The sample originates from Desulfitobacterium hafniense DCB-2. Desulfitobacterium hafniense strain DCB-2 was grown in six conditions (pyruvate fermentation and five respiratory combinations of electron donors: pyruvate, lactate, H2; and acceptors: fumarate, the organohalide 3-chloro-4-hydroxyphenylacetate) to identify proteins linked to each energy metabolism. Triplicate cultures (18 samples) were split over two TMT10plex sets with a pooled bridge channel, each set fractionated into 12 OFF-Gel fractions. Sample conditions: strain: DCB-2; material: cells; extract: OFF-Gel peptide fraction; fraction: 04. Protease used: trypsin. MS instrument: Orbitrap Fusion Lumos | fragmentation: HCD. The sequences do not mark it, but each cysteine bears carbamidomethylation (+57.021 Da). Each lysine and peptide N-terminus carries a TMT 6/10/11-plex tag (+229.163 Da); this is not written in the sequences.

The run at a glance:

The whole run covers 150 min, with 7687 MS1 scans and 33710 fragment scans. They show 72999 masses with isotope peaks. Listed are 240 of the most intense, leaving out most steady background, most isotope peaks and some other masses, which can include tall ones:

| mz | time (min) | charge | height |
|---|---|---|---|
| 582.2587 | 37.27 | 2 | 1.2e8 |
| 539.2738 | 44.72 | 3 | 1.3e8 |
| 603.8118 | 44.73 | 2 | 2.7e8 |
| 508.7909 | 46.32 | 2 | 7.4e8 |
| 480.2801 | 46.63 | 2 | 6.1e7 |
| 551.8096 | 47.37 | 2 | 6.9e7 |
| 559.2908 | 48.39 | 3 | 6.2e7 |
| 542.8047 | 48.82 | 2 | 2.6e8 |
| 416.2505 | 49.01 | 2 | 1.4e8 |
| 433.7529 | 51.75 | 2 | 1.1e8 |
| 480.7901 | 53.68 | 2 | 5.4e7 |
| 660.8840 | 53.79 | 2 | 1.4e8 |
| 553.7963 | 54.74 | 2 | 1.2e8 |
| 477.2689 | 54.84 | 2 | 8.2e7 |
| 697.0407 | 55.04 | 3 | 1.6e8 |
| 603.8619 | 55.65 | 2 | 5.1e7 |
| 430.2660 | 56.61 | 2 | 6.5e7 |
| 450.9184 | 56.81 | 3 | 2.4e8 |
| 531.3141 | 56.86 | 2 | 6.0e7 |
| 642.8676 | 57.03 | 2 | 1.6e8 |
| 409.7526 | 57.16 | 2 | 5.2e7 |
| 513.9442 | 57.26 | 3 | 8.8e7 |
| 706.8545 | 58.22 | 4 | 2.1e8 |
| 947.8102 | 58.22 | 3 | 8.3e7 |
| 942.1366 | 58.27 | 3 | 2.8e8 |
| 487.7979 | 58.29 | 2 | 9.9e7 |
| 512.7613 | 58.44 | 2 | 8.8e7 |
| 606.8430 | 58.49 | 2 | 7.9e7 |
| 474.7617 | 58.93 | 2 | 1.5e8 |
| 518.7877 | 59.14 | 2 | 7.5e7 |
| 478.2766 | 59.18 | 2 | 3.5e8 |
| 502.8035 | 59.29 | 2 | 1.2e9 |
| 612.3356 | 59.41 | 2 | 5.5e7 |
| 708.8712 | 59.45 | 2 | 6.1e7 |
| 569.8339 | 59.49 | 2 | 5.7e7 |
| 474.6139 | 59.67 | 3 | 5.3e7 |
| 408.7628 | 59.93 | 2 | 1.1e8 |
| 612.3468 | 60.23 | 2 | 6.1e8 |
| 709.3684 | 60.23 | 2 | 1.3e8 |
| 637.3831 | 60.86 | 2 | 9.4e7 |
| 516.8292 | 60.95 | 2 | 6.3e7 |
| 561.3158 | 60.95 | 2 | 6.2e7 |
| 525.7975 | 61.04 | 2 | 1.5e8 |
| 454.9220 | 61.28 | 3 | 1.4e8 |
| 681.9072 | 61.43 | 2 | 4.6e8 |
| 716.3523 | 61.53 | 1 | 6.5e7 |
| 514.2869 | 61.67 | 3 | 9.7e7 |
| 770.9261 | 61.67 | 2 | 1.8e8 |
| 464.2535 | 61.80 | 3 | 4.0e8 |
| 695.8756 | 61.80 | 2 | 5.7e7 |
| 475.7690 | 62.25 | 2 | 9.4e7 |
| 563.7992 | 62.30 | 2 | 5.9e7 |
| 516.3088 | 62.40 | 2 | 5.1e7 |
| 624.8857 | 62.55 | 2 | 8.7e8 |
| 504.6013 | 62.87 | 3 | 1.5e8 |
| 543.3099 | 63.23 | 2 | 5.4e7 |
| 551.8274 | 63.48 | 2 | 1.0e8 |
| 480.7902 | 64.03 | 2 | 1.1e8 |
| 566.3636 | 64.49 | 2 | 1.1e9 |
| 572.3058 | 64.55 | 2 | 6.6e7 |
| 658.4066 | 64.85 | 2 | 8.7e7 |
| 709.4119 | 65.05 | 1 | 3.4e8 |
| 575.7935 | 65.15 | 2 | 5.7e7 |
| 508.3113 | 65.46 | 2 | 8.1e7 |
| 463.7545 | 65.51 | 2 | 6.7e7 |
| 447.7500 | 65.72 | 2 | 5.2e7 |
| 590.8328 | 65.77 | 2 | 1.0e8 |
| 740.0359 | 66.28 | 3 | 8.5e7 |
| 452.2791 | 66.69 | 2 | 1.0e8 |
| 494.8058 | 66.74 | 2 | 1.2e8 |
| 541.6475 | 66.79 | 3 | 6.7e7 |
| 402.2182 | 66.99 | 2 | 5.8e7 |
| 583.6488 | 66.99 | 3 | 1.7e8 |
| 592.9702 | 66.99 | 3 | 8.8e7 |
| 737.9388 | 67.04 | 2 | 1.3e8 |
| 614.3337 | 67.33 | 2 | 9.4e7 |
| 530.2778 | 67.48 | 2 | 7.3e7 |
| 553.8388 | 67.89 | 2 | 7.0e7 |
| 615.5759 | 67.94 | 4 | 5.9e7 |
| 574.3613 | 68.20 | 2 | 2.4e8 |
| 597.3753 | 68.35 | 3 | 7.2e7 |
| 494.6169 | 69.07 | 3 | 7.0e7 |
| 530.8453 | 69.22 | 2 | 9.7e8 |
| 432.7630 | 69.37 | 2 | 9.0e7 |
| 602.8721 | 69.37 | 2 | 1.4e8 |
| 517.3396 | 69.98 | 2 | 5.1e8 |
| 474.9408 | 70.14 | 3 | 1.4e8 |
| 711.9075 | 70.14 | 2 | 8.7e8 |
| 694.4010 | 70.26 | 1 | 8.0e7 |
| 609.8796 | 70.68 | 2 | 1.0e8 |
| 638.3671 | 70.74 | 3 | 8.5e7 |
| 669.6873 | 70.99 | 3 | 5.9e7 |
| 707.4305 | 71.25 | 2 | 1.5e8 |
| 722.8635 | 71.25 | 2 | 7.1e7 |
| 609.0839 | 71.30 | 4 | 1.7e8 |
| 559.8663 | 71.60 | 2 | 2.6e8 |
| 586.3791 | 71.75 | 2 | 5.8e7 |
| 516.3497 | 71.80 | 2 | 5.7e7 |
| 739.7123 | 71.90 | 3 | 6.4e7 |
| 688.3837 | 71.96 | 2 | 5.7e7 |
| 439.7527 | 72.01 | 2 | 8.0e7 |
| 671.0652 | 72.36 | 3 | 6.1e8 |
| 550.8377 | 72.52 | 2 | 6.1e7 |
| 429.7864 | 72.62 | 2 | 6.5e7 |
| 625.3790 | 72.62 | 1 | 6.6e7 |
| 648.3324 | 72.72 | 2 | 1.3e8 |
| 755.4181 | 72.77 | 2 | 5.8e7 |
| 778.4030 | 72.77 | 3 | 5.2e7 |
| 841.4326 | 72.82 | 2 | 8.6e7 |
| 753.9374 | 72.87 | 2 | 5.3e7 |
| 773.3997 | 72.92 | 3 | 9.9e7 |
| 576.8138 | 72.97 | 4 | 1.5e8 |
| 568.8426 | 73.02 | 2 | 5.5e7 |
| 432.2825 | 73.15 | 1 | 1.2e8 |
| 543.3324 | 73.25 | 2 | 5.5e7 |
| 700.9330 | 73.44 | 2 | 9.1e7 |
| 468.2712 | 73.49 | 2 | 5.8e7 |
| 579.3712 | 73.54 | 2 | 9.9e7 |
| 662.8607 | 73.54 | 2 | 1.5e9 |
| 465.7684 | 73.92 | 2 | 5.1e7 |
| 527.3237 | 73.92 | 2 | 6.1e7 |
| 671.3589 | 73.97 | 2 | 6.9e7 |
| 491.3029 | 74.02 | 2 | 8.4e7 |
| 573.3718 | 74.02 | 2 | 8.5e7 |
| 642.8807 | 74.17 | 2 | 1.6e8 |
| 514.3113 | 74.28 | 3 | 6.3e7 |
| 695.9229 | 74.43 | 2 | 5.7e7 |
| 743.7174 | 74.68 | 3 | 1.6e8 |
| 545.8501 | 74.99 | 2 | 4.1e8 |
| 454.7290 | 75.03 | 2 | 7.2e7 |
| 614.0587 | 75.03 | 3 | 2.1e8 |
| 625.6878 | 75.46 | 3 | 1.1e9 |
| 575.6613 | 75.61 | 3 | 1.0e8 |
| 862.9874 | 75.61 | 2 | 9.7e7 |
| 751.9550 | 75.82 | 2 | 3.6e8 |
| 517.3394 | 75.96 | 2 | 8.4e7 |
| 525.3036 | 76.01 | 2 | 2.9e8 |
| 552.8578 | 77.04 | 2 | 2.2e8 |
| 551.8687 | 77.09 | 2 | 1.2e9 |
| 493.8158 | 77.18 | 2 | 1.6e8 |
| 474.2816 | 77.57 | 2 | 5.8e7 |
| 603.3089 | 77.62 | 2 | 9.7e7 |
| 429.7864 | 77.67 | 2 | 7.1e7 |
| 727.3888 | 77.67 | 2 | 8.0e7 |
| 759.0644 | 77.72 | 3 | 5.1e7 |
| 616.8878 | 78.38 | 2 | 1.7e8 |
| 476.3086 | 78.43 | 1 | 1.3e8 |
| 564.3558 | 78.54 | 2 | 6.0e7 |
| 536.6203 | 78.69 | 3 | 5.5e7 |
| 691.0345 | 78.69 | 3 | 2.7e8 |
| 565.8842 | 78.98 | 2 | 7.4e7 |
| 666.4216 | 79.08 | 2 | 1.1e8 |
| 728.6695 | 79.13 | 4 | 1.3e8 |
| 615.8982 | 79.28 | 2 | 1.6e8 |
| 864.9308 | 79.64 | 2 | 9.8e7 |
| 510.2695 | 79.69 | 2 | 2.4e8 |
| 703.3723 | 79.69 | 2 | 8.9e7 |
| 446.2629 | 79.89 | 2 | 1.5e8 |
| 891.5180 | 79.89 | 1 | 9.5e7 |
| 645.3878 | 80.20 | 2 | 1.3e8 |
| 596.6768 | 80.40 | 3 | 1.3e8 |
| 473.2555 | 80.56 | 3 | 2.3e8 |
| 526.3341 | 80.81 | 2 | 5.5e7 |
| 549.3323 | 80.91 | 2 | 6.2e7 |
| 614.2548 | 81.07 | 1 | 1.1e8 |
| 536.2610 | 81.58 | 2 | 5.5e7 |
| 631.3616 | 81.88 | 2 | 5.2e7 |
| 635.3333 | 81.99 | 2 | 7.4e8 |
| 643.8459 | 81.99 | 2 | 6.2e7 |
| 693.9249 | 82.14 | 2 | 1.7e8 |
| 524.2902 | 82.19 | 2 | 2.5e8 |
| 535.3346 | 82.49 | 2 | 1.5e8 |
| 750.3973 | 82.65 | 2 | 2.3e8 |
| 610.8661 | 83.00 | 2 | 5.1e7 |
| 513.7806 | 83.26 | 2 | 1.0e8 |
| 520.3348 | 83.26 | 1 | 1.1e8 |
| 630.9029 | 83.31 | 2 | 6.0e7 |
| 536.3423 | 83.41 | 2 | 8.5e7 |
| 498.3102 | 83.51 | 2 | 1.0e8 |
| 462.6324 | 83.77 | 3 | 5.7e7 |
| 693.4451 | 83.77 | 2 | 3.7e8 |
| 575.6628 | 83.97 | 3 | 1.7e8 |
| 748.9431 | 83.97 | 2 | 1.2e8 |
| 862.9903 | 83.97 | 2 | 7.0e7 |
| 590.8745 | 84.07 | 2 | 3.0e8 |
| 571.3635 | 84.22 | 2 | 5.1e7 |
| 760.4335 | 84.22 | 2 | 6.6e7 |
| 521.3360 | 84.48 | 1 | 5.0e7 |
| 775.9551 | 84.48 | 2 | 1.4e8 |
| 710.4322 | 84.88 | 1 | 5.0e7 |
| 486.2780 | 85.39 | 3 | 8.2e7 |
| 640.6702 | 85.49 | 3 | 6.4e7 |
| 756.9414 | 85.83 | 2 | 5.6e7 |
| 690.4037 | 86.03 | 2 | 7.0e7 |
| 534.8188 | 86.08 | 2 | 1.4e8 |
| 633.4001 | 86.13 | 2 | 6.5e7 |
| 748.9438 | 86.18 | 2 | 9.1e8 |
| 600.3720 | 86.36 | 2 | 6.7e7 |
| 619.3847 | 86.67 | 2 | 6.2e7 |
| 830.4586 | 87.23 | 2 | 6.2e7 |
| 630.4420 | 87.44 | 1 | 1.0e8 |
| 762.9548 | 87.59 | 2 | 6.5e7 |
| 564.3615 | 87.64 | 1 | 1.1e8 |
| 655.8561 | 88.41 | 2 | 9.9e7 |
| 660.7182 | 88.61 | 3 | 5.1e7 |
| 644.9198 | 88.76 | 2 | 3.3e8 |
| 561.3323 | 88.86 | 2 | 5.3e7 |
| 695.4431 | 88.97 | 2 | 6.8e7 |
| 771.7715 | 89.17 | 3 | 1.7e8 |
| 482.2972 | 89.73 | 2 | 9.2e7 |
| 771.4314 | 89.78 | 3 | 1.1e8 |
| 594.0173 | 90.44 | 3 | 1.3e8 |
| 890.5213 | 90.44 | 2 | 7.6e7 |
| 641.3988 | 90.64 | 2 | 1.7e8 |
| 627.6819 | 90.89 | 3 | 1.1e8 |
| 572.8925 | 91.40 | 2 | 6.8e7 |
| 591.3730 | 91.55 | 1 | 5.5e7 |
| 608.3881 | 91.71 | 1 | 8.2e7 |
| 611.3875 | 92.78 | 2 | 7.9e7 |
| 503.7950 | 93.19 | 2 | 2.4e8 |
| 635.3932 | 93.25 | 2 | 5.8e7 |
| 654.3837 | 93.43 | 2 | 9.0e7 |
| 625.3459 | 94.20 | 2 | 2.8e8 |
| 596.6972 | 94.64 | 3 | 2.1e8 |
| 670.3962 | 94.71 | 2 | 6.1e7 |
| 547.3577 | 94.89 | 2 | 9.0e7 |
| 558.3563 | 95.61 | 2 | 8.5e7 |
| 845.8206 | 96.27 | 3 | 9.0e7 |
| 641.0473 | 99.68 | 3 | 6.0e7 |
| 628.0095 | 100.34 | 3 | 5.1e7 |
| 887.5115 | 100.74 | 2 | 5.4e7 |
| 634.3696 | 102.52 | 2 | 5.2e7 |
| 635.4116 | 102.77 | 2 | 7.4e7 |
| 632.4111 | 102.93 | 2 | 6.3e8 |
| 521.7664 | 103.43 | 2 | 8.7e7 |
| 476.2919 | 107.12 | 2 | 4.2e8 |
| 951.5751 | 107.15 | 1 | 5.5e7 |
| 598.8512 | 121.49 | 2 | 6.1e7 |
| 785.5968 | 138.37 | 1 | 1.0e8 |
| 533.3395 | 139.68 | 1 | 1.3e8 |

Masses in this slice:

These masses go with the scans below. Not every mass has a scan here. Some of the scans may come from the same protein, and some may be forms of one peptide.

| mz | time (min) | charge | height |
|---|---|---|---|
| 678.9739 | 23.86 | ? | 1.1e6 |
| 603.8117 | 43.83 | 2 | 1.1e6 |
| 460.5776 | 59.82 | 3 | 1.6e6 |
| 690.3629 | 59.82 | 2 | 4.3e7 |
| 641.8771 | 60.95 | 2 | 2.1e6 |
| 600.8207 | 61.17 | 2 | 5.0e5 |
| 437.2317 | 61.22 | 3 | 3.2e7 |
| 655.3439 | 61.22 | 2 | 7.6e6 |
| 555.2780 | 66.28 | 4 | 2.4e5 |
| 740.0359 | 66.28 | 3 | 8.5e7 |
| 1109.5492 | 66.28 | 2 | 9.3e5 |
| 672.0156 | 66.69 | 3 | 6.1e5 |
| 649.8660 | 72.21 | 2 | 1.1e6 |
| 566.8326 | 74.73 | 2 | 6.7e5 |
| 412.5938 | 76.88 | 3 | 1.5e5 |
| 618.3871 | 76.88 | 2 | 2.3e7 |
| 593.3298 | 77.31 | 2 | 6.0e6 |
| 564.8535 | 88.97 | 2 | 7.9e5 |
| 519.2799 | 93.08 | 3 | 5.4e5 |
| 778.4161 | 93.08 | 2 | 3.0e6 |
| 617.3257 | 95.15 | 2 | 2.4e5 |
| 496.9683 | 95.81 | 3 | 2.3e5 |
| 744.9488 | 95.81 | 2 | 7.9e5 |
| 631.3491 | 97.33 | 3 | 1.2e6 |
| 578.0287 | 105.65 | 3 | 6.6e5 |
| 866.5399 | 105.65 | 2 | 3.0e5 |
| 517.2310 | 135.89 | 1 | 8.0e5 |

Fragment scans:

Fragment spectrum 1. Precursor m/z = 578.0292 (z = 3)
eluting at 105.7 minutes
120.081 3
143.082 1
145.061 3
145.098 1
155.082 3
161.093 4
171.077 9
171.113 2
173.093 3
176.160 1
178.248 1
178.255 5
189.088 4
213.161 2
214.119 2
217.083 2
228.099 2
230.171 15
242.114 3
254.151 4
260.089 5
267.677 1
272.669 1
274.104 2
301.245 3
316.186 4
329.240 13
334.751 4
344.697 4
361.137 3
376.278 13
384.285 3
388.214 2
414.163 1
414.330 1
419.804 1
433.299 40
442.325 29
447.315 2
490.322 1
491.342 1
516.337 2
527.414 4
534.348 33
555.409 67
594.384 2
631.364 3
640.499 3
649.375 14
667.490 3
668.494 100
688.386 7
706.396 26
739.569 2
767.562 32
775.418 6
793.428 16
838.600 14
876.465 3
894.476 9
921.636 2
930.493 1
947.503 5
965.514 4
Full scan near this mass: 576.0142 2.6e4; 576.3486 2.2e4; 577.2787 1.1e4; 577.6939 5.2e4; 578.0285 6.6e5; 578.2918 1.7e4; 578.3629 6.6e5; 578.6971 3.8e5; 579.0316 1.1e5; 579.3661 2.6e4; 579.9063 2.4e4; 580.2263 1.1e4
Candidate: VLILVATSGDTGK (prob. 99%)
Marked peaks: 145.061 internal SG, 145.098 internal AT-CO, 155.082 internal AT-H2O, 161.093 internal TS-CO, 171.077 internal TS-H2O, 171.113 internal VA, 173.093 internal AT, 189.088 internal TS, 213.161 internal LV, 217.083 internal DT, 230.171 tag ion, 260.089 internal SGD, 267.677 y(3) 2+, 274.104 internal GDT, 301.245 a(1), 316.186 y(4)-H2O 2+, 329.240 b(1), 344.697 y(5)-H2O 2+, 361.137 internal TSGD, 376.278 y(1), 388.214 y(6)-H2O 2+, 414.330 a(2), 433.299 y(2), 442.325 b(2), 516.337 y(3)-H2O, 527.414 a(3), 534.348 y(3), 555.409 b(3), 631.364 y(4)-H2O, 640.499 a(4), 649.375 y(4), 668.494 b(4), 688.386 y(5)-H2O, 706.396 y(5), 739.569 a(5), 767.562 b(5), 775.418 y(6)-H2O, 793.428 y(6), 838.600 b(6), 876.465 y(7)-H2O, 894.476 y(7), 921.636 b(7)-H2O, 947.503 y(8)-H2O, 965.514 y(8)

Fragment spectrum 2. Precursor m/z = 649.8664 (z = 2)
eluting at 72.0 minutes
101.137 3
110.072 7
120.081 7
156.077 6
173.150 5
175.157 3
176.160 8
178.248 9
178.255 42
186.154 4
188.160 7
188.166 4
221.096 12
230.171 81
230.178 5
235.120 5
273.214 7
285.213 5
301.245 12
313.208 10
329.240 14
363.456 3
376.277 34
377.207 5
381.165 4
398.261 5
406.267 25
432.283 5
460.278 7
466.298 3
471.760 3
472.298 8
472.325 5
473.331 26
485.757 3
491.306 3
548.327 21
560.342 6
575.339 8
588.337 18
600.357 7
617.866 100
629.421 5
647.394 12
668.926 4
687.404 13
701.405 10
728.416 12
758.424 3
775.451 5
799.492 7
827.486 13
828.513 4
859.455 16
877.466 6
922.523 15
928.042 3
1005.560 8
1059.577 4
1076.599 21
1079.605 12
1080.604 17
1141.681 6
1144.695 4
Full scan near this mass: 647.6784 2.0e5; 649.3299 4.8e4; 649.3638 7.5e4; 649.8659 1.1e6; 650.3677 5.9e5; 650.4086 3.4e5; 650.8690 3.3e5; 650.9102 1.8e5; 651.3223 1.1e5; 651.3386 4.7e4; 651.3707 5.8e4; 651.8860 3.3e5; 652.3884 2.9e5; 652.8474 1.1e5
Candidate: M[Oxidation]FQVGDK (prob. 90%)
Marked peaks: 120.081 immonium F, 230.171 tag ion, 376.277 y(1), 377.207 b(1), 460.278 b(2)-CH4SO, 491.306 y(2), 548.327 y(3), 588.337 b(3)-CH4SO, 617.866 parent-CH4SO 2+, 647.394 y(4), 687.404 b(4)-CH4SO, 758.424 y(5)-NH3, 775.451 y(5), 859.455 b(6)-CH4SO, 922.523 y(6)

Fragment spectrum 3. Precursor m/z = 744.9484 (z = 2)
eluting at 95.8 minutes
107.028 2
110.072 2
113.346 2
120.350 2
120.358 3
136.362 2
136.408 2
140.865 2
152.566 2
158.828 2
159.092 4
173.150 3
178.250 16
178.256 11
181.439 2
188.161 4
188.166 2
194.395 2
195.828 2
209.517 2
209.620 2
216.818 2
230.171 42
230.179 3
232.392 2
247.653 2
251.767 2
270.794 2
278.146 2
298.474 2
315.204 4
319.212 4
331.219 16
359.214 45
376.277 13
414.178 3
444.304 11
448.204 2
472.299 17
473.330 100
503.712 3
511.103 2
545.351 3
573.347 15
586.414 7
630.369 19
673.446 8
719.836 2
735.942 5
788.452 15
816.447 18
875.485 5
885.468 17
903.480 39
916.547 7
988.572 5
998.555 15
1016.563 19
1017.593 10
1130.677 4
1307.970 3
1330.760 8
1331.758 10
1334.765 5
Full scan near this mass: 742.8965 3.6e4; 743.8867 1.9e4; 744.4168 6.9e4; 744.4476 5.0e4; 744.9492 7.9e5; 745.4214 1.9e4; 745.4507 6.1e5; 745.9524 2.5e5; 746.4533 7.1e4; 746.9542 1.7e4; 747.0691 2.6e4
Candidate: EITGWSIPK (prob. 99%)
Marked peaks: 159.092 immonium W, 230.171 tag ion, 331.219 a(1), 359.214 b(1), 376.277 y(1), 444.304 a(2), 472.299 b(2), 473.330 y(2), 545.351 a(3), 573.347 b(3), 586.414 y(3), 630.369 b(4), 673.446 y(4), 735.942 parent-H2O 2+, 788.452 a(5), 816.447 b(5), 875.485 a(6), 885.468 b(6)-H2O, 903.480 b(6), 916.547 y(6), 988.572 a(7), 998.555 b(7)-H2O, 1016.563 b(7), 1017.593 y(7), 1130.677 y(8)

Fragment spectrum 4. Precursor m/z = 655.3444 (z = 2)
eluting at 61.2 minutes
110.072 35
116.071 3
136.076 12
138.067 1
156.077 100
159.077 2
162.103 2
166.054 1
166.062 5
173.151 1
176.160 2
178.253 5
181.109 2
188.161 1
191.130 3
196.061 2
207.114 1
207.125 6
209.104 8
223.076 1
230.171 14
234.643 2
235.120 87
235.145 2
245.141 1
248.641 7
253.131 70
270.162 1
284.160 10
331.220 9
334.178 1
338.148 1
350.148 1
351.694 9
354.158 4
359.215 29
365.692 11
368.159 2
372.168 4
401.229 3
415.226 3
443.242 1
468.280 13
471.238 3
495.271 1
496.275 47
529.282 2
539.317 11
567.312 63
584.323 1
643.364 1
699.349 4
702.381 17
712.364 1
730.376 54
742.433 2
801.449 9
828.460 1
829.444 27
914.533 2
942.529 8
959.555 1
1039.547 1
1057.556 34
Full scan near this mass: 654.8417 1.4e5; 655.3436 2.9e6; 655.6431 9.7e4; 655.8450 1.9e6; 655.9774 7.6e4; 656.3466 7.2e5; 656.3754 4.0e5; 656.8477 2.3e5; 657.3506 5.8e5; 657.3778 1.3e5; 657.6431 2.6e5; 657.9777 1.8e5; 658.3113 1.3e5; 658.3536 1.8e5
Candidate: EHAYVLDPH (prob. 99%)
Marked peaks: 110.072 immonium H, 136.076 immonium Y, 138.067 y(1)-H2O, 156.077 y(1), 181.109 internal HA-CO, 209.104 internal HA, 230.171 tag ion, 235.120 y(2)-H2O, 253.131 y(2), 331.220 a(1), 334.178 internal AYV, 350.148 y(3)-H2O, 359.215 b(1), 365.692 b(4) 2+, 368.159 y(3), 372.168 internal HAY, 415.226 b(5) 2+, 468.280 a(2), 471.238 internal HAYV, 496.275 b(2), 529.282 b(7) 2+, 539.317 a(3), 567.312 b(3), 702.381 a(4), 712.364 b(4)-H2O, 730.376 b(4), 801.449 a(5), 829.444 b(5), 914.533 a(6), 942.529 b(6), 1039.547 b(7)-H2O, 1057.556 b(7)

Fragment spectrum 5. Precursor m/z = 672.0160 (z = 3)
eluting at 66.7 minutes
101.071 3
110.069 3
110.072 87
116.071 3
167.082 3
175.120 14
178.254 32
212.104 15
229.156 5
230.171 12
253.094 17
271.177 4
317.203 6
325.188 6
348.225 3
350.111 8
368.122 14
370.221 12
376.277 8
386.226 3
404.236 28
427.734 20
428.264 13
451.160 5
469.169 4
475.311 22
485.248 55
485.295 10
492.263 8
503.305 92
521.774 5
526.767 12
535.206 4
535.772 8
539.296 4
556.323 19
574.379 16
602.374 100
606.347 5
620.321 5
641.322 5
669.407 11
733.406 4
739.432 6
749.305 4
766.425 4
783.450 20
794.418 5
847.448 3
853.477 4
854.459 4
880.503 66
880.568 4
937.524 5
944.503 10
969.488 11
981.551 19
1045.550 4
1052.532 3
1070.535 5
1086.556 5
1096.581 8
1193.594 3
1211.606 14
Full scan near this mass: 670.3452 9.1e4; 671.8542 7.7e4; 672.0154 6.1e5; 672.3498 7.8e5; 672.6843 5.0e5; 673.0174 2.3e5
Candidate: SSVVHDDTPNIQGM[Oxidation]IR (prob. 99%)
Marked peaks: 101.071 immonium Q, 110.072 immonium H, 175.120 y(1), 212.104 internal PN, 230.171 tag ion, 253.094 internal HD, 271.177 y(2)-NH3, 317.203 b(1), 325.188 internal PNI, 368.122 internal HDD, 370.221 b(5) 2+, 386.226 b(2)-H2O, 404.236 b(2), 427.734 b(6) 2+, 428.264 y(4)-CH4SO, 469.169 internal HDDT, 475.311 a(3), 485.248 b(7) 2+, 485.295 b(3)-H2O, 492.263 y(4), 503.305 b(3), 526.767 b(8)-H2O 2+, 535.772 b(8) 2+, 556.323 y(5)-CH4SO, 574.379 a(4), 602.374 b(4), 620.321 y(5), 641.322 b(10) 2+, 669.407 y(6)-CH4SO, 733.406 y(6), 739.432 b(5), 783.450 y(7)-CH4SO, 847.448 y(7), 854.459 b(6), 880.503 y(8)-CH4SO, 944.503 y(8), 969.488 b(7), 981.551 y(9)-CH4SO, 1045.550 y(9), 1052.532 b(8)-H2O, 1070.535 b(8), 1096.581 y(10)-CH4SO, 1211.606 y(11)-CH4SO

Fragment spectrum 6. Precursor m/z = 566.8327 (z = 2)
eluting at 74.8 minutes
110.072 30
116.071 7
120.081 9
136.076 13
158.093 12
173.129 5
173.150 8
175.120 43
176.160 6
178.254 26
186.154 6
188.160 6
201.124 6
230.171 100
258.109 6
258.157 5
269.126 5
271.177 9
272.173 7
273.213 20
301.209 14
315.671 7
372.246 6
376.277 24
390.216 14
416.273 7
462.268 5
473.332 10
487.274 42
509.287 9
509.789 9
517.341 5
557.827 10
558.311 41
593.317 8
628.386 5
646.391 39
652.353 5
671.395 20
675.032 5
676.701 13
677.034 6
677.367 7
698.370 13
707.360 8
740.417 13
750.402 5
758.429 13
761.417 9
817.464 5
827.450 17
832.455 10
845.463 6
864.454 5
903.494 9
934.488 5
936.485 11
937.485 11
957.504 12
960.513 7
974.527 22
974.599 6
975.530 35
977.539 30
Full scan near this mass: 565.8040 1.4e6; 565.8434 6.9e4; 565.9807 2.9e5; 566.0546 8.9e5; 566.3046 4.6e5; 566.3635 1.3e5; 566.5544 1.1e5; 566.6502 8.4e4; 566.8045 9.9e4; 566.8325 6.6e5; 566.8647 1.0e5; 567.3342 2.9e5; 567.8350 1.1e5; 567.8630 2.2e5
Candidate: AADALSSLR (prob. 99%)
Marked peaks: 158.093 y(1)-NH3, 175.120 y(1), 230.171 tag ion, 258.109 internal ADA, 271.177 y(2)-NH3, 273.213 a(1), 301.209 b(1), 372.246 b(2), 462.268 y(4), 487.274 b(3), 557.827 parent-H2O 2+, 558.311 b(4), 628.386 y(6)-H2O, 646.391 y(6), 671.395 b(5), 740.417 b(6)-H2O, 758.429 b(6), 761.417 y(7), 817.464 a(7), 827.450 b(7)-H2O, 832.455 y(8), 845.463 b(7)

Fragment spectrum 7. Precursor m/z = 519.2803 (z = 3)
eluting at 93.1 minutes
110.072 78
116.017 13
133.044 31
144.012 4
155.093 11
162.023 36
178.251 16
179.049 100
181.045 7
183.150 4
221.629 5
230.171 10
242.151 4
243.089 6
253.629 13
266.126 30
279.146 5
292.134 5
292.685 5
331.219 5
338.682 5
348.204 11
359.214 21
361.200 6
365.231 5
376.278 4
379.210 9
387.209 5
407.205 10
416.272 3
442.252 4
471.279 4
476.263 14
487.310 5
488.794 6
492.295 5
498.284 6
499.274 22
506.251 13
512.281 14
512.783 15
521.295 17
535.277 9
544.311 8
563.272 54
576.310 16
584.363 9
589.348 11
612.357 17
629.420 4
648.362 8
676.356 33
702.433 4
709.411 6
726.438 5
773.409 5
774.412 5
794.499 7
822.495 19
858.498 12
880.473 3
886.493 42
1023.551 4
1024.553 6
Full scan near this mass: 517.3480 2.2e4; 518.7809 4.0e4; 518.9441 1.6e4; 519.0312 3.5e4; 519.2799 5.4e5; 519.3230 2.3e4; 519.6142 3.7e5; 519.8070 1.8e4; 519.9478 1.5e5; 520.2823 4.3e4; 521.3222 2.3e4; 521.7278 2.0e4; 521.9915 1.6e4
Candidate: EM[Oxidation]GLPIHQLIC (prob. 99%)
Marked peaks: 110.072 immonium H, 133.044 immonium C(cam), 179.049 y(1), 230.171 tag ion, 242.151 internal QL, 266.126 internal HQ, 292.134 y(2), 331.219 a(1), 348.204 internal PIH, 359.214 b(1), 379.210 internal IHQ, 387.209 y(3)-H2O, 442.252 b(2)-CH4SO, 476.263 internal PIHQ, 492.295 internal IHQL, 499.274 b(3)-CH4SO, 506.251 b(2), 512.281 b(7) 2+, 512.783 b(7) 2+ isotope, 535.277 a(3), 563.272 b(3), 576.310 b(8) 2+, 589.348 internal PIHQL, 612.357 b(4)-CH4SO, 648.362 a(4), 676.356 b(4), 702.433 internal PIHQLI, 709.411 b(5)-CH4SO, 773.409 b(5), 822.495 b(6)-CH4SO, 858.498 a(6), 880.473 y(7), 886.493 b(6), 1023.551 b(7)

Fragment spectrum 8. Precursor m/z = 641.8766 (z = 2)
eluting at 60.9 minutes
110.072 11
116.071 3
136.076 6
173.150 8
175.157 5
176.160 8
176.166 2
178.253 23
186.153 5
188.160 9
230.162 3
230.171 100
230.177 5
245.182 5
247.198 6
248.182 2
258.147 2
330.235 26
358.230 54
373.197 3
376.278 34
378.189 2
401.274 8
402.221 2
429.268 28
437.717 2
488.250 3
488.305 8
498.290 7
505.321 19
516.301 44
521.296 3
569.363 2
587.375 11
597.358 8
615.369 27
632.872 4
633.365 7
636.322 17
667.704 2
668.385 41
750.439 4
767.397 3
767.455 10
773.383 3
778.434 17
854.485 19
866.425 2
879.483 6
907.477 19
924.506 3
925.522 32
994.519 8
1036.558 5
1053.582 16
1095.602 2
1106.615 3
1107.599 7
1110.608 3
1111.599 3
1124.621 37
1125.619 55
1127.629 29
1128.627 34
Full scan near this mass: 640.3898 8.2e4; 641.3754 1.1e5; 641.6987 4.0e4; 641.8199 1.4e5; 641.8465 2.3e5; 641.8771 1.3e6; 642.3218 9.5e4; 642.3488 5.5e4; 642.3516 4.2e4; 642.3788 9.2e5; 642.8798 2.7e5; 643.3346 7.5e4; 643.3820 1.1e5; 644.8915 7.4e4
Candidate: QASVYEK (prob. 99%)
Marked peaks: 136.076 immonium Y, 230.171 tag ion, 258.147 internal ASV, 330.235 a(1), 358.230 b(1), 376.278 y(1), 401.274 a(2), 429.268 b(2), 488.305 a(3), 498.290 b(3)-H2O, 505.321 y(2), 516.301 b(3), 587.375 a(4), 597.358 b(4)-H2O, 615.369 b(4), 632.872 parent-H2O 2+, 633.365 parent-NH3 2+, 668.385 y(3), 750.439 a(5), 767.455 y(4), 778.434 b(5), 854.485 y(5), 879.483 a(6), 907.477 b(6), 925.522 y(6)

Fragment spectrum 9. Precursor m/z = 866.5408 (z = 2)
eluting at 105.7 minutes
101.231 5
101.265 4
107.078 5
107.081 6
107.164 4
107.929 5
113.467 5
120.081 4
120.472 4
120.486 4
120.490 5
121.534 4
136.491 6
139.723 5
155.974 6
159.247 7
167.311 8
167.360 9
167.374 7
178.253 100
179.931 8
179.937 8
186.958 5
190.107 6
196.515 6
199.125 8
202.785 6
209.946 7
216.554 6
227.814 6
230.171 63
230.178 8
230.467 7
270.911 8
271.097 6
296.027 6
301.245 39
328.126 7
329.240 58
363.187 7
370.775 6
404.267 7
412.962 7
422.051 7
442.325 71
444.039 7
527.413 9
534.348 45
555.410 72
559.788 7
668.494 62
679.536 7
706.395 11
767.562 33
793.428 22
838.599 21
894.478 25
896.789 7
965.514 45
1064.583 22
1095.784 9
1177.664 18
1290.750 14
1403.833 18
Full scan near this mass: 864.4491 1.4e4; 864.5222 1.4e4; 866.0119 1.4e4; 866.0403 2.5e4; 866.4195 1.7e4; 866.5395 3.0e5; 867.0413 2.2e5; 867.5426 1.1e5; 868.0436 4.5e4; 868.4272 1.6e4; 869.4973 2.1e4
The same neutral mass as scan 1, in a different charge state and at about the same time. The peaks in common include scan 1's b(4), b(5), b(6), y(3), y(5), y(6), y(7) and y(8).
Candidate: VLILVATSGDTGK (prob. 99%)
Marked peaks: 230.171 tag ion, 301.245 a(1), 329.240 b(1), 442.325 b(2), 527.413 a(3), 534.348 y(3), 555.410 b(3), 668.494 b(4), 706.395 y(5), 767.562 b(5), 793.428 y(6), 838.599 b(6), 894.478 y(7), 965.514 y(8), 1064.583 y(9), 1177.664 y(10), 1290.750 y(11), 1403.833 y(12)

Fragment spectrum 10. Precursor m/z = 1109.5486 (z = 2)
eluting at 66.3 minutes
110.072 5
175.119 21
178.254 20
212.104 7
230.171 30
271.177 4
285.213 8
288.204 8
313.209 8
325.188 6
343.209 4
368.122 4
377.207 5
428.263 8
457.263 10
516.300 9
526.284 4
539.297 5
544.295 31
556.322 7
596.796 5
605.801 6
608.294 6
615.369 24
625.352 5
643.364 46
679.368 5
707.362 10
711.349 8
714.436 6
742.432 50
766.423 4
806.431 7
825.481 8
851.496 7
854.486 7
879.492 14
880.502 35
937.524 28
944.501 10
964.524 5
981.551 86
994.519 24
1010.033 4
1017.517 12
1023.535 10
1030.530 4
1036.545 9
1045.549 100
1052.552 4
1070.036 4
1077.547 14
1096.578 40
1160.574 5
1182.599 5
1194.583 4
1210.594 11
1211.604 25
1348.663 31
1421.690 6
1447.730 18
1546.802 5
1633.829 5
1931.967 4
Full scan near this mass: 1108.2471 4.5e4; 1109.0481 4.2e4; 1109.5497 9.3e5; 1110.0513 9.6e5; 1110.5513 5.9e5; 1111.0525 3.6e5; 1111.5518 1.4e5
Relative to scan 5, this peptide measures about 204.06 Da heavier. Shared peaks include that scan's y(1), y(8) and y(9). Shifted by that mass: that scan's b(2) to 608.294 (b(4) here), b(3) to 707.362 (b(5) here), b(4) to 806.431 (b(6) here).
Candidate: M[Oxidation]GSSVVHDDTPNIQGM[Oxidation]IR (prob. 99%)
Marked peaks: 110.072 immonium H, 175.119 y(1), 230.171 tag ion, 271.177 y(2)-NH3, 288.204 y(2), 377.207 b(1), 428.263 y(4)-CH4SO, 457.263 b(3)-CH4SO, 544.295 b(4)-CH4SO, 556.322 y(5)-CH4SO, 608.294 b(4), 643.364 b(5)-CH4SO, 679.368 a(5), 707.362 b(5), 742.432 b(6)-CH4SO, 806.431 b(6), 879.492 b(7)-CH4SO, 880.502 y(8)-CH4SO, 944.501 y(8), 981.551 y(9)-CH4SO, 994.519 b(8)-CH4SO, 1045.549 y(9), 1077.547 parent-CH4SO 2+, 1096.578 y(10)-CH4SO, 1160.574 y(10), 1210.594 b(10)-CH4SO, 1211.604 y(11)-CH4SO, 1348.663 y(12)-CH4SO, 1421.690 b(12)-CH4SO, 1447.730 y(13)-CH4SO, 1546.802 y(14)-CH4SO, 1633.829 y(15)-CH4SO

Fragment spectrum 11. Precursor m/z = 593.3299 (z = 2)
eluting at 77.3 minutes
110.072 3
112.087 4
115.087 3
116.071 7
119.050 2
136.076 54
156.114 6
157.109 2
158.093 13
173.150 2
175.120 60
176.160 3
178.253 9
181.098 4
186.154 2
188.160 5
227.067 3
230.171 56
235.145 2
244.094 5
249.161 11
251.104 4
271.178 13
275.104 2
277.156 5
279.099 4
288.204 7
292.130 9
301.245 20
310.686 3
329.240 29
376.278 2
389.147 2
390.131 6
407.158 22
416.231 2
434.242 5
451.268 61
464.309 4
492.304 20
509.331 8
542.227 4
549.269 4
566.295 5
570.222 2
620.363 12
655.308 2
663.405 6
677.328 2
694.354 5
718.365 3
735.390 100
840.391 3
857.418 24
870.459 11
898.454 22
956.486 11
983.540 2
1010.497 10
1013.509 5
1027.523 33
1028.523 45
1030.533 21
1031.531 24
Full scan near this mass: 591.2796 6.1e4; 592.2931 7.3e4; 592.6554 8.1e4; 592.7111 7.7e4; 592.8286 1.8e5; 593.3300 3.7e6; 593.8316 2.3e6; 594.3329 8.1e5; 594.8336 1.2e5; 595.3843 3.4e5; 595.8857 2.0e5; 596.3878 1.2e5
Candidate: VYQDYLR (prob. 99%)
Marked peaks: 112.087 immonium R-NH3, 136.076 immonium Y, 157.109 y(1)-H2O, 158.093 y(1)-NH3, 175.120 y(1), 230.171 tag ion, 244.094 internal QD, 249.161 internal YL-CO, 251.104 internal DY-CO, 271.178 y(2)-NH3, 277.156 internal YL, 279.099 internal DY, 288.204 y(2), 292.130 internal YQ, 301.245 a(1), 329.240 b(1), 407.158 internal YQD, 434.242 y(3)-NH3, 451.268 y(3), 464.309 a(2), 492.304 b(2), 549.269 y(4)-NH3, 566.295 y(4), 570.222 internal YQDY, 620.363 b(3), 677.328 y(5)-NH3, 694.354 y(5), 718.365 b(4)-NH3, 735.390 b(4), 840.391 y(6)-NH3, 857.418 y(6), 870.459 a(5), 898.454 b(5)

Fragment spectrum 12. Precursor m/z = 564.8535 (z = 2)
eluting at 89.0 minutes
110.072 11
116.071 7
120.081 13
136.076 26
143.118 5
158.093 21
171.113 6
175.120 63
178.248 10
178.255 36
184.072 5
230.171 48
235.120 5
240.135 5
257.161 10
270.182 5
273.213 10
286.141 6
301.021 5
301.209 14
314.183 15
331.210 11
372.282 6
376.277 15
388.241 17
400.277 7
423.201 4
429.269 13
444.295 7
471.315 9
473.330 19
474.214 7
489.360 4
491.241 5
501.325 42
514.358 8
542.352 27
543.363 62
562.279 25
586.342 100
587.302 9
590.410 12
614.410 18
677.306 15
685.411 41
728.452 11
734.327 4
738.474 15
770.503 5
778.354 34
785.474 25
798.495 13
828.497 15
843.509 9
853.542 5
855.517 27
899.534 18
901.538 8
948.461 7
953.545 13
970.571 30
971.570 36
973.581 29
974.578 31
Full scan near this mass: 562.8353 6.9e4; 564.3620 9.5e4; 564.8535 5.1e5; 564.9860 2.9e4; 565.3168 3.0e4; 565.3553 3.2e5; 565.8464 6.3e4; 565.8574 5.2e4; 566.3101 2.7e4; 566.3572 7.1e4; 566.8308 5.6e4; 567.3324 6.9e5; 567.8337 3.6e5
Candidate: AGLDVLGVR (prob. 99%)
Marked peaks: 158.093 y(1)-NH3, 175.120 y(1), 230.171 tag ion, 257.161 y(2)-NH3, 270.182 internal VLG, 273.213 a(1), 286.141 internal GLD, 301.209 b(1), 314.183 y(3)-NH3, 331.210 y(3), 444.295 y(4), 471.315 b(3), 543.363 y(5), 586.342 b(4), 685.411 b(5), 770.503 a(6), 798.495 b(6), 828.497 y(8), 855.517 b(7)

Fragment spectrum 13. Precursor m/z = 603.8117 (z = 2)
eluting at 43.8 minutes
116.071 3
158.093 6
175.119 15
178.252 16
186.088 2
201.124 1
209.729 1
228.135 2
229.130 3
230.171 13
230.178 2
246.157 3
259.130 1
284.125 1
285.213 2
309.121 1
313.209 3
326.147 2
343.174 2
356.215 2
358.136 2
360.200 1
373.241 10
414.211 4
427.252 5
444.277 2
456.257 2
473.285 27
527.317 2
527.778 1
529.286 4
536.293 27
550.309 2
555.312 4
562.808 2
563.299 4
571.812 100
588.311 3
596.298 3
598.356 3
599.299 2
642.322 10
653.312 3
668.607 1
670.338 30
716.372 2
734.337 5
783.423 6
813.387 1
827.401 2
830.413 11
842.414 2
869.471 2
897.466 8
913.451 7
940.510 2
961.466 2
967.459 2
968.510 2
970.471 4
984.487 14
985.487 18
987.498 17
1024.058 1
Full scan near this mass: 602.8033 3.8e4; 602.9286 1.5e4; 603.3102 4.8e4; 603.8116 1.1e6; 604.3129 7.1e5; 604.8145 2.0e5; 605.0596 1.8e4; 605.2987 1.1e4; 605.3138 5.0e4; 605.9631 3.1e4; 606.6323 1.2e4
Candidate: M[Oxidation]NQDLNAR (prob. 99%)
Marked peaks: 158.093 y(1)-NH3, 175.119 y(1), 229.130 y(2)-NH3, 230.171 tag ion, 246.157 y(2), 343.174 y(3)-NH3, 360.200 y(3), 427.252 b(2)-CH4SO, 456.257 y(4)-NH3, 473.285 y(4), 555.312 b(3)-CH4SO, 571.812 parent-CH4SO 2+, 588.311 y(5), 670.338 b(4)-CH4SO, 716.372 y(6), 734.337 b(4), 783.423 b(5)-CH4SO, 813.387 y(7)-NH3, 830.413 y(7), 897.466 b(6)-CH4SO, 961.466 b(6)

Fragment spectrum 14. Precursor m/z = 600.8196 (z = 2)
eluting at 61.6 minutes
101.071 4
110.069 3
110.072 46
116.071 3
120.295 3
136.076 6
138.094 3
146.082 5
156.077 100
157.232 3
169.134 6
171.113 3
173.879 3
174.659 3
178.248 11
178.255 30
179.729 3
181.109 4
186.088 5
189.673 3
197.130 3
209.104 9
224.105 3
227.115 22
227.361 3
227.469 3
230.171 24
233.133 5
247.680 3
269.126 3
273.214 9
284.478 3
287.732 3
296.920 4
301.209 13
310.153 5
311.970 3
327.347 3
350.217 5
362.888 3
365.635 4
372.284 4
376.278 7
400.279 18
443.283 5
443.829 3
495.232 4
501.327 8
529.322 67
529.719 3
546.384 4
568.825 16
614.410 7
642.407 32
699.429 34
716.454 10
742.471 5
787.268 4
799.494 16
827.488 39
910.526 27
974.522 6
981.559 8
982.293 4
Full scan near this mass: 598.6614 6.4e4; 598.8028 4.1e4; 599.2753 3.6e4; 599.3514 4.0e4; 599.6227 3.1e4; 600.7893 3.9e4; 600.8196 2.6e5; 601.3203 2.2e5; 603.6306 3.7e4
Candidate: AVEIGQM[Oxidation]AH (prob. 99%)
Marked peaks: 101.071 immonium Q, 110.072 immonium H, 156.077 y(1), 171.113 internal IG, 186.088 internal GQ, 209.104 y(2)-H2O, 227.115 y(2), 230.171 tag ion, 273.214 a(1), 301.209 b(1), 310.153 y(3)-CH4SO, 372.284 a(2), 400.279 b(2), 495.232 y(5)-CH4SO, 501.327 a(3), 529.322 b(3), 568.825 parent-CH4SO 2+, 614.410 a(4), 642.407 b(4), 699.429 b(5), 799.494 a(6), 827.488 b(6), 910.526 b(7)-CH4SO, 974.522 b(7), 981.559 b(8)-CH4SO

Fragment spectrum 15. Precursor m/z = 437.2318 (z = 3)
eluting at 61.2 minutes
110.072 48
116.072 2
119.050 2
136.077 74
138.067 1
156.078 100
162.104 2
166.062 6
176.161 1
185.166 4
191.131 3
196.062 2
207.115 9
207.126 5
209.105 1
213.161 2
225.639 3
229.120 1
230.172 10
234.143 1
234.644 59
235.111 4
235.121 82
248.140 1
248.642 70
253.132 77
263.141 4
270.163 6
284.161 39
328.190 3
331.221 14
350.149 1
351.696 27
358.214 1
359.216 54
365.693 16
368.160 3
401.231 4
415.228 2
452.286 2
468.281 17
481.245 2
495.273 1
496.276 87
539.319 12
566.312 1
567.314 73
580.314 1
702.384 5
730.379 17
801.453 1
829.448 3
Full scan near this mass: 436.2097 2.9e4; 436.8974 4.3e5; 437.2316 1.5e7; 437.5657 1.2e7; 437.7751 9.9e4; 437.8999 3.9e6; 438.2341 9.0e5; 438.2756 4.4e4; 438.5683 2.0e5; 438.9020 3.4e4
Same neutral mass as scan 4, in a different charge state and at about the same time. Recurring here: that scan's b(3), b(4), b(4) 2+, b(5), b(5) 2+, y(1), y(2) and y(3).
Candidate: EHAYVLDPH (prob. 99%)
Marked peaks: 110.072 immonium H, 136.077 immonium Y, 138.067 y(1)-H2O, 156.078 y(1), 185.166 internal VL-CO, 207.115 internal AY-CO, 209.105 internal HA, 213.161 internal VL, 229.120 internal LD, 230.172 tag ion, 235.111 internal AY, 235.121 y(2)-H2O, 248.642 b(2) 2+, 253.132 y(2), 263.141 internal YV, 284.161 b(3) 2+, 328.190 internal VLD, 331.221 a(1), 350.149 y(3)-H2O, 359.216 b(1), 365.693 b(4) 2+, 368.160 y(3), 415.228 b(5) 2+, 468.281 a(2), 481.245 y(4), 496.276 b(2), 539.319 a(3), 567.314 b(3), 580.314 y(5), 702.384 a(4), 730.379 b(4), 801.453 a(5), 829.448 b(5)

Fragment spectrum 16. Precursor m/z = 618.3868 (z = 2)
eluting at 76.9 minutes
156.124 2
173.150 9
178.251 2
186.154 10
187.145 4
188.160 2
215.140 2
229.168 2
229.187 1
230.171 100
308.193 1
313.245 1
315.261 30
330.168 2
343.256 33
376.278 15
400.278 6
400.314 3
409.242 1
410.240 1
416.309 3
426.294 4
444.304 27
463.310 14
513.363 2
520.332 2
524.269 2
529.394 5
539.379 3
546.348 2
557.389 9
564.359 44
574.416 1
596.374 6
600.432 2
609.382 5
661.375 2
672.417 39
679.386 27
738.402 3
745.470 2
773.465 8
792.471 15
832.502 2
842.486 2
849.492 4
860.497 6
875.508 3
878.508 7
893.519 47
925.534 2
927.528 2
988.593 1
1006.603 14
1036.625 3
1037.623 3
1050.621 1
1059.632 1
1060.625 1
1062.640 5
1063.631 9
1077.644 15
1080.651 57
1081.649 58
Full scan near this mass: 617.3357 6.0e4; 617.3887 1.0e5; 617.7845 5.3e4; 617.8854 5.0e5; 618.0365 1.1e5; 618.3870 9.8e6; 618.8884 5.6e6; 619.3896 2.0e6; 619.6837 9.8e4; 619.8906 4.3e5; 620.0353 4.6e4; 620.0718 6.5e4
Candidate: ITIDTSK (prob. 99%)
Marked peaks: 187.145 internal TI-CO, 215.140 internal TI, 230.171 tag ion, 315.261 a(1), 330.168 internal TID, 343.256 b(1), 376.278 y(1), 416.309 a(2), 426.294 b(2)-H2O, 444.304 b(2), 463.310 y(2), 529.394 a(3), 539.379 b(3)-H2O, 546.348 y(3)-H2O, 557.389 b(3), 564.359 y(3), 609.382 parent-H2O 2+, 661.375 y(4)-H2O, 672.417 b(4), 679.386 y(4), 745.470 a(5), 773.465 b(5), 792.471 y(5), 832.502 a(6), 842.486 b(6)-H2O, 860.497 b(6), 875.508 y(6)-H2O, 893.519 y(6)

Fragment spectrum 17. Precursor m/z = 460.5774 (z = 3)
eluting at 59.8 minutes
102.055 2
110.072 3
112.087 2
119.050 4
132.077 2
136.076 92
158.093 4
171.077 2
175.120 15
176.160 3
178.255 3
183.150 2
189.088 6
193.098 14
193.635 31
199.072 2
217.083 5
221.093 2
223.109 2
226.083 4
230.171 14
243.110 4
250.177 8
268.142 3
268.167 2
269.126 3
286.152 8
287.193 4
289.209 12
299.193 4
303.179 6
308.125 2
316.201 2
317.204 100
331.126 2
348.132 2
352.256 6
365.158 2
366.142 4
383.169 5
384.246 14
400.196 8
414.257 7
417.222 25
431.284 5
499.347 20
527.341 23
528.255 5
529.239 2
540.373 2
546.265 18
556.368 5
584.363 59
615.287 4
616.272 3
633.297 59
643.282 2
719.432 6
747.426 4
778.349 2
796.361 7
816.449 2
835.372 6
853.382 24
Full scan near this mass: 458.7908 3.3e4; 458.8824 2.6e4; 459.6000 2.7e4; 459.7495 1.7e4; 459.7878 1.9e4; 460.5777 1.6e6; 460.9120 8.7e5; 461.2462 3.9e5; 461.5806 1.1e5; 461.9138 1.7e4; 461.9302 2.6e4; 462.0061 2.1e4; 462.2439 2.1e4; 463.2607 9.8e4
Candidate: SPIGYSENQR (prob. 99%)
Marked peaks: 102.055 immonium E, 112.087 immonium R-NH3, 136.076 immonium Y, 158.093 y(1)-NH3, 175.120 y(1), 189.088 internal SE-CO, 193.098 internal GY-CO, 199.072 internal SE-H2O, 217.083 internal SE, 221.093 internal GY, 230.171 tag ion, 243.110 internal NQ, 268.167 internal PIG, 286.152 y(2)-NH3, 289.209 a(1), 303.179 y(2), 308.125 internal GYS, 317.204 b(1), 331.126 internal SEN, 400.196 y(3)-NH3, 414.257 b(2), 417.222 y(3), 499.347 a(3), 527.341 b(3), 528.255 y(4)-H2O, 529.239 y(4)-NH3, 546.265 y(4), 556.368 a(4), 584.363 b(4), 615.287 y(5)-H2O, 616.272 y(5)-NH3, 633.297 y(5), 719.432 a(5), 747.426 b(5), 778.349 y(6)-H2O, 796.361 y(6), 816.449 b(6)-H2O, 835.372 y(7)-H2O, 853.382 y(7)

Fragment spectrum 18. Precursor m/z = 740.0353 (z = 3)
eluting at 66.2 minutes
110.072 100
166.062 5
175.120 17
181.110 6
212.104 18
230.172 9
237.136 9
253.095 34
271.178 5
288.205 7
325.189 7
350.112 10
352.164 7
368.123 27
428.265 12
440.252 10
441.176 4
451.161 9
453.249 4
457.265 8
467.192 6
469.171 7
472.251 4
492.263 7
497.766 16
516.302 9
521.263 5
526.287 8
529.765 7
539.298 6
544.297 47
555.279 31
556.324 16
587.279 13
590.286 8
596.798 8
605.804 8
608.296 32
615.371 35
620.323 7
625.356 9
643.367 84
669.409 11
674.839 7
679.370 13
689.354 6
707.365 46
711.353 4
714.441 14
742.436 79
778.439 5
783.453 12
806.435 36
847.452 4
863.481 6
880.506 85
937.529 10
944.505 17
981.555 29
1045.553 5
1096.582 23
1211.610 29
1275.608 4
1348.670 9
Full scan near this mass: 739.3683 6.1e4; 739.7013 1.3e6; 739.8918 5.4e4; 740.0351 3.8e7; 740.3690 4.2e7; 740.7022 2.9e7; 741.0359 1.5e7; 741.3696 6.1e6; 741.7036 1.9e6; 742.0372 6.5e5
The same neutral mass as scan 10, in a different charge state and at about the same time. Recurring here: that scan's b(4), b(5), b(6), y(1), y(2), y(8) and y(9).
Candidate: M[Oxidation]GSSVVHDDTPNIQGM[Oxidation]IR (prob. 99%)
Marked peaks: 110.072 immonium H, 175.120 y(1), 230.172 tag ion, 271.178 y(2)-NH3, 288.205 y(2), 325.189 internal PNI, 352.164 internal VHD, 368.123 internal HDD, 428.265 y(4)-CH4SO, 453.249 internal PNIQ, 457.265 b(3)-CH4SO, 467.192 internal VHDD, 469.171 internal HDDT, 472.251 b(7) 2+, 492.263 y(4), 521.263 b(3), 529.765 b(8) 2+, 544.297 b(4)-CH4SO, 556.324 y(5)-CH4SO, 587.279 b(9) 2+, 590.286 b(4)-H2O, 608.296 b(4), 620.323 y(5), 643.367 b(5)-CH4SO, 669.409 y(6)-CH4SO, 679.370 a(5), 689.354 b(5)-H2O, 707.365 b(5), 742.436 b(6)-CH4SO, 778.439 a(6), 783.453 y(7)-CH4SO, 806.435 b(6), 847.452 y(7), 880.506 y(8)-CH4SO, 944.505 y(8), 981.555 y(9)-CH4SO, 1045.553 y(9), 1096.582 y(10)-CH4SO, 1211.610 y(11)-CH4SO, 1275.608 y(11), 1348.670 y(12)-CH4SO

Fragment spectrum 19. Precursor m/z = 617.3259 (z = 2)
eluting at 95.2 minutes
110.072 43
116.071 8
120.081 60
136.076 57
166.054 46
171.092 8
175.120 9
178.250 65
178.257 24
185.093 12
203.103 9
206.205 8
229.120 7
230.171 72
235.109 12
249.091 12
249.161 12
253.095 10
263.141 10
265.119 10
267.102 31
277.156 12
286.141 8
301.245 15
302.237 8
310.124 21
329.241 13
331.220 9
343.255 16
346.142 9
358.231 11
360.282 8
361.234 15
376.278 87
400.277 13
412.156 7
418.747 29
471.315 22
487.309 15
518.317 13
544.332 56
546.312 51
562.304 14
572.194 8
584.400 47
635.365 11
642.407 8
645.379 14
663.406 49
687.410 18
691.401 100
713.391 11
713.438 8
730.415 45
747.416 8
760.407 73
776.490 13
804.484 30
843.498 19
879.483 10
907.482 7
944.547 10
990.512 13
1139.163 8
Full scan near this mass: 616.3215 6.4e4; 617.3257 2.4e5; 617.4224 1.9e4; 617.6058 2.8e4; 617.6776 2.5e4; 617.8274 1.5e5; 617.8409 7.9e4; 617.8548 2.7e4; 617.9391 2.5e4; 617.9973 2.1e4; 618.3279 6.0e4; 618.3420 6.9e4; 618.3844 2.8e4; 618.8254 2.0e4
Candidate: VASGFIYTM[Oxidation] (prob. 99%)
Marked peaks: 120.081 immonium F, 136.076 immonium Y, 166.054 y(1), 203.103 y(2)-CH4SO, 230.171 tag ion, 249.091 y(2)-H2O, 267.102 y(2), 301.245 a(1), 329.241 b(1), 400.277 b(2), 412.156 y(3)-H2O, 487.309 b(3), 544.332 b(4), 663.406 a(5), 691.401 b(5), 776.490 a(6), 804.484 b(6)

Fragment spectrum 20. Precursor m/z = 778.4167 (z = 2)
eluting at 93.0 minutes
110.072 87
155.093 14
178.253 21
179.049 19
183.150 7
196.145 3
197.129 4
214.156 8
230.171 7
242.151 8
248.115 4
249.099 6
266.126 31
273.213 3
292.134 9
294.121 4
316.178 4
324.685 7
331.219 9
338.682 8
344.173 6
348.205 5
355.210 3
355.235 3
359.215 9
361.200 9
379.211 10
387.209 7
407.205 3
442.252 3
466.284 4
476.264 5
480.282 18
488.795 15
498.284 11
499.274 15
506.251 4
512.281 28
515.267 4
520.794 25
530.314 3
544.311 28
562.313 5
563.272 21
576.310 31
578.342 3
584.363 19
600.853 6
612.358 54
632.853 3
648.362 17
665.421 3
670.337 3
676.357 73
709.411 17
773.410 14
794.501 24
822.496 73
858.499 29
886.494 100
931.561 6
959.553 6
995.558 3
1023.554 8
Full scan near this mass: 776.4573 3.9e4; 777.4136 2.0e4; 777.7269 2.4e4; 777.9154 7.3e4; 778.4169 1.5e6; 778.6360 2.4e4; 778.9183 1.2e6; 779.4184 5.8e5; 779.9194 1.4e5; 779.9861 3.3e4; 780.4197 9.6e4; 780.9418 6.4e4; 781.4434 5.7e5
The same neutral mass as scan 7, in a different charge state and at about the same time. The peaks in common include that scan's b(4), b(5), b(6), b(7), b(7) 2+, b(8) 2+, y(1) and y(2).
Candidate: EM[Oxidation]GLPIHQLIC (prob. 99%)
Marked peaks: 110.072 immonium H, 179.049 y(1), 214.156 internal QL-CO, 230.171 tag ion, 242.151 internal QL, 266.126 internal HQ, 292.134 y(2), 331.219 a(1), 348.205 internal PIH, 355.235 internal QLI, 359.215 b(1), 379.211 internal IHQ, 387.209 y(3)-H2O, 442.252 b(2)-CH4SO, 476.264 internal PIHQ, 499.274 b(3)-CH4SO, 506.251 b(2), 512.281 b(7) 2+, 515.267 y(4)-H2O, 563.272 b(3), 576.310 b(8) 2+, 612.358 b(4)-CH4SO, 632.853 b(9) 2+, 648.362 a(4), 670.337 y(5), 676.357 b(4), 709.411 b(5)-CH4SO, 773.410 b(5), 822.496 b(6)-CH4SO, 858.499 a(6), 886.494 b(6), 959.553 b(7)-CH4SO, 995.558 a(7), 1023.554 b(7)

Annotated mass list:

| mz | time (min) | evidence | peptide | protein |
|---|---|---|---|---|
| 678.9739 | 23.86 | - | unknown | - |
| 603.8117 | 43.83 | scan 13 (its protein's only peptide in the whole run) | M[Oxidation]NQDLNAR | Uncharacterized protein (B8FW93) (rests on one peptide) |
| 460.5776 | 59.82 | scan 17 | SPIGYSENQR | rpmD |
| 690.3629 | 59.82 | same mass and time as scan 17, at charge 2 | SPIGYSENQR | rpmD |
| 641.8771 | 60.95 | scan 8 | QASVYEK | ilvC |
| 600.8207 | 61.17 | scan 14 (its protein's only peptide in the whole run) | AVEIGQM[Oxidation]AH | gcvPA (rests on one peptide) |
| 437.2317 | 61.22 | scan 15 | EHAYVLDPH | Threonine synthase (B8G015) |
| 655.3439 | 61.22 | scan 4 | EHAYVLDPH | Threonine synthase (B8G015) |
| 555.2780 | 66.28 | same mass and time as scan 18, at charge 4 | M[Oxidation]GSSVVHDDTPNIQGM[Oxidation]IR | rpmD |
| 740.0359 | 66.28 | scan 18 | M[Oxidation]GSSVVHDDTPNIQGM[Oxidation]IR | rpmD |
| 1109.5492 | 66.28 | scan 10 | M[Oxidation]GSSVVHDDTPNIQGM[Oxidation]IR | rpmD |
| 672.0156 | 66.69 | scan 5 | SSVVHDDTPNIQGM[Oxidation]IR | rpmD |
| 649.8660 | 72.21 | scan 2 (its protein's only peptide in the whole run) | M[Oxidation]FQVGDK | Transcriptional regulator, CarD family (B8G1G8) (rests on one peptide) |
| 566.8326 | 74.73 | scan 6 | AADALSSLR | Stage 0 sporulation protein A homolog (B8G1V4) |
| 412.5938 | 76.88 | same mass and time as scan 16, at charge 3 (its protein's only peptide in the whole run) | ITIDTSK | 4Fe-4S ferredoxin-type domain-containing protein (B8G050) (rests on one peptide) |
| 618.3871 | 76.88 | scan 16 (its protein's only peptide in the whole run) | ITIDTSK | 4Fe-4S ferredoxin-type domain-containing protein (B8G050) (rests on one peptide) |
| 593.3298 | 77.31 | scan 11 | VYQDYLR | Threonine synthase (B8G015) |
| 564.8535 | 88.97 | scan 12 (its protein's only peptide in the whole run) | AGLDVLGVR | Capsule synthesis protein CapA domain-containing protein (B8FWZ7) (rests on one peptide) |
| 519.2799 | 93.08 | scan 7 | EM[Oxidation]GLPIHQLIC | Threonine synthase (B8G015) |
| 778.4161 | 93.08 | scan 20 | EM[Oxidation]GLPIHQLIC | Threonine synthase (B8G015) |
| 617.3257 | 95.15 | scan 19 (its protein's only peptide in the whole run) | VASGFIYTM[Oxidation] | NADPH-dependent FMN reductase (B8FZW1) (rests on one peptide) |
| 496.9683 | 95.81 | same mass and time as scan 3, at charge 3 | EITGWSIPK | Threonine synthase (B8G015) |
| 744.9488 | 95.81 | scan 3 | EITGWSIPK | Threonine synthase (B8G015) |
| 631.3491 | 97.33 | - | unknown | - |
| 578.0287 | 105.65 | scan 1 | VLILVATSGDTGK | Threonine synthase (B8G015) |
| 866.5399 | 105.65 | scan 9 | VLILVATSGDTGK | Threonine synthase (B8G015) |
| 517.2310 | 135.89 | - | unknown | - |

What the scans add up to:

- Scans 1, 3, 4, 7, 9, 11, 15 and 20: 5 peptides of Threonine synthase (Dhaf_3053, B8G015). These scans cover residues 132-144, 276-286, 387-395, 402-408 and 453-461 of its 494 residues.
- Scans 5, 10, 17 and 18: 3 peptides of Large ribosomal subunit protein uL30 (rpmD, B8G1Y4). These scans cover residues 10-19 and 30-47 of its 60 residues.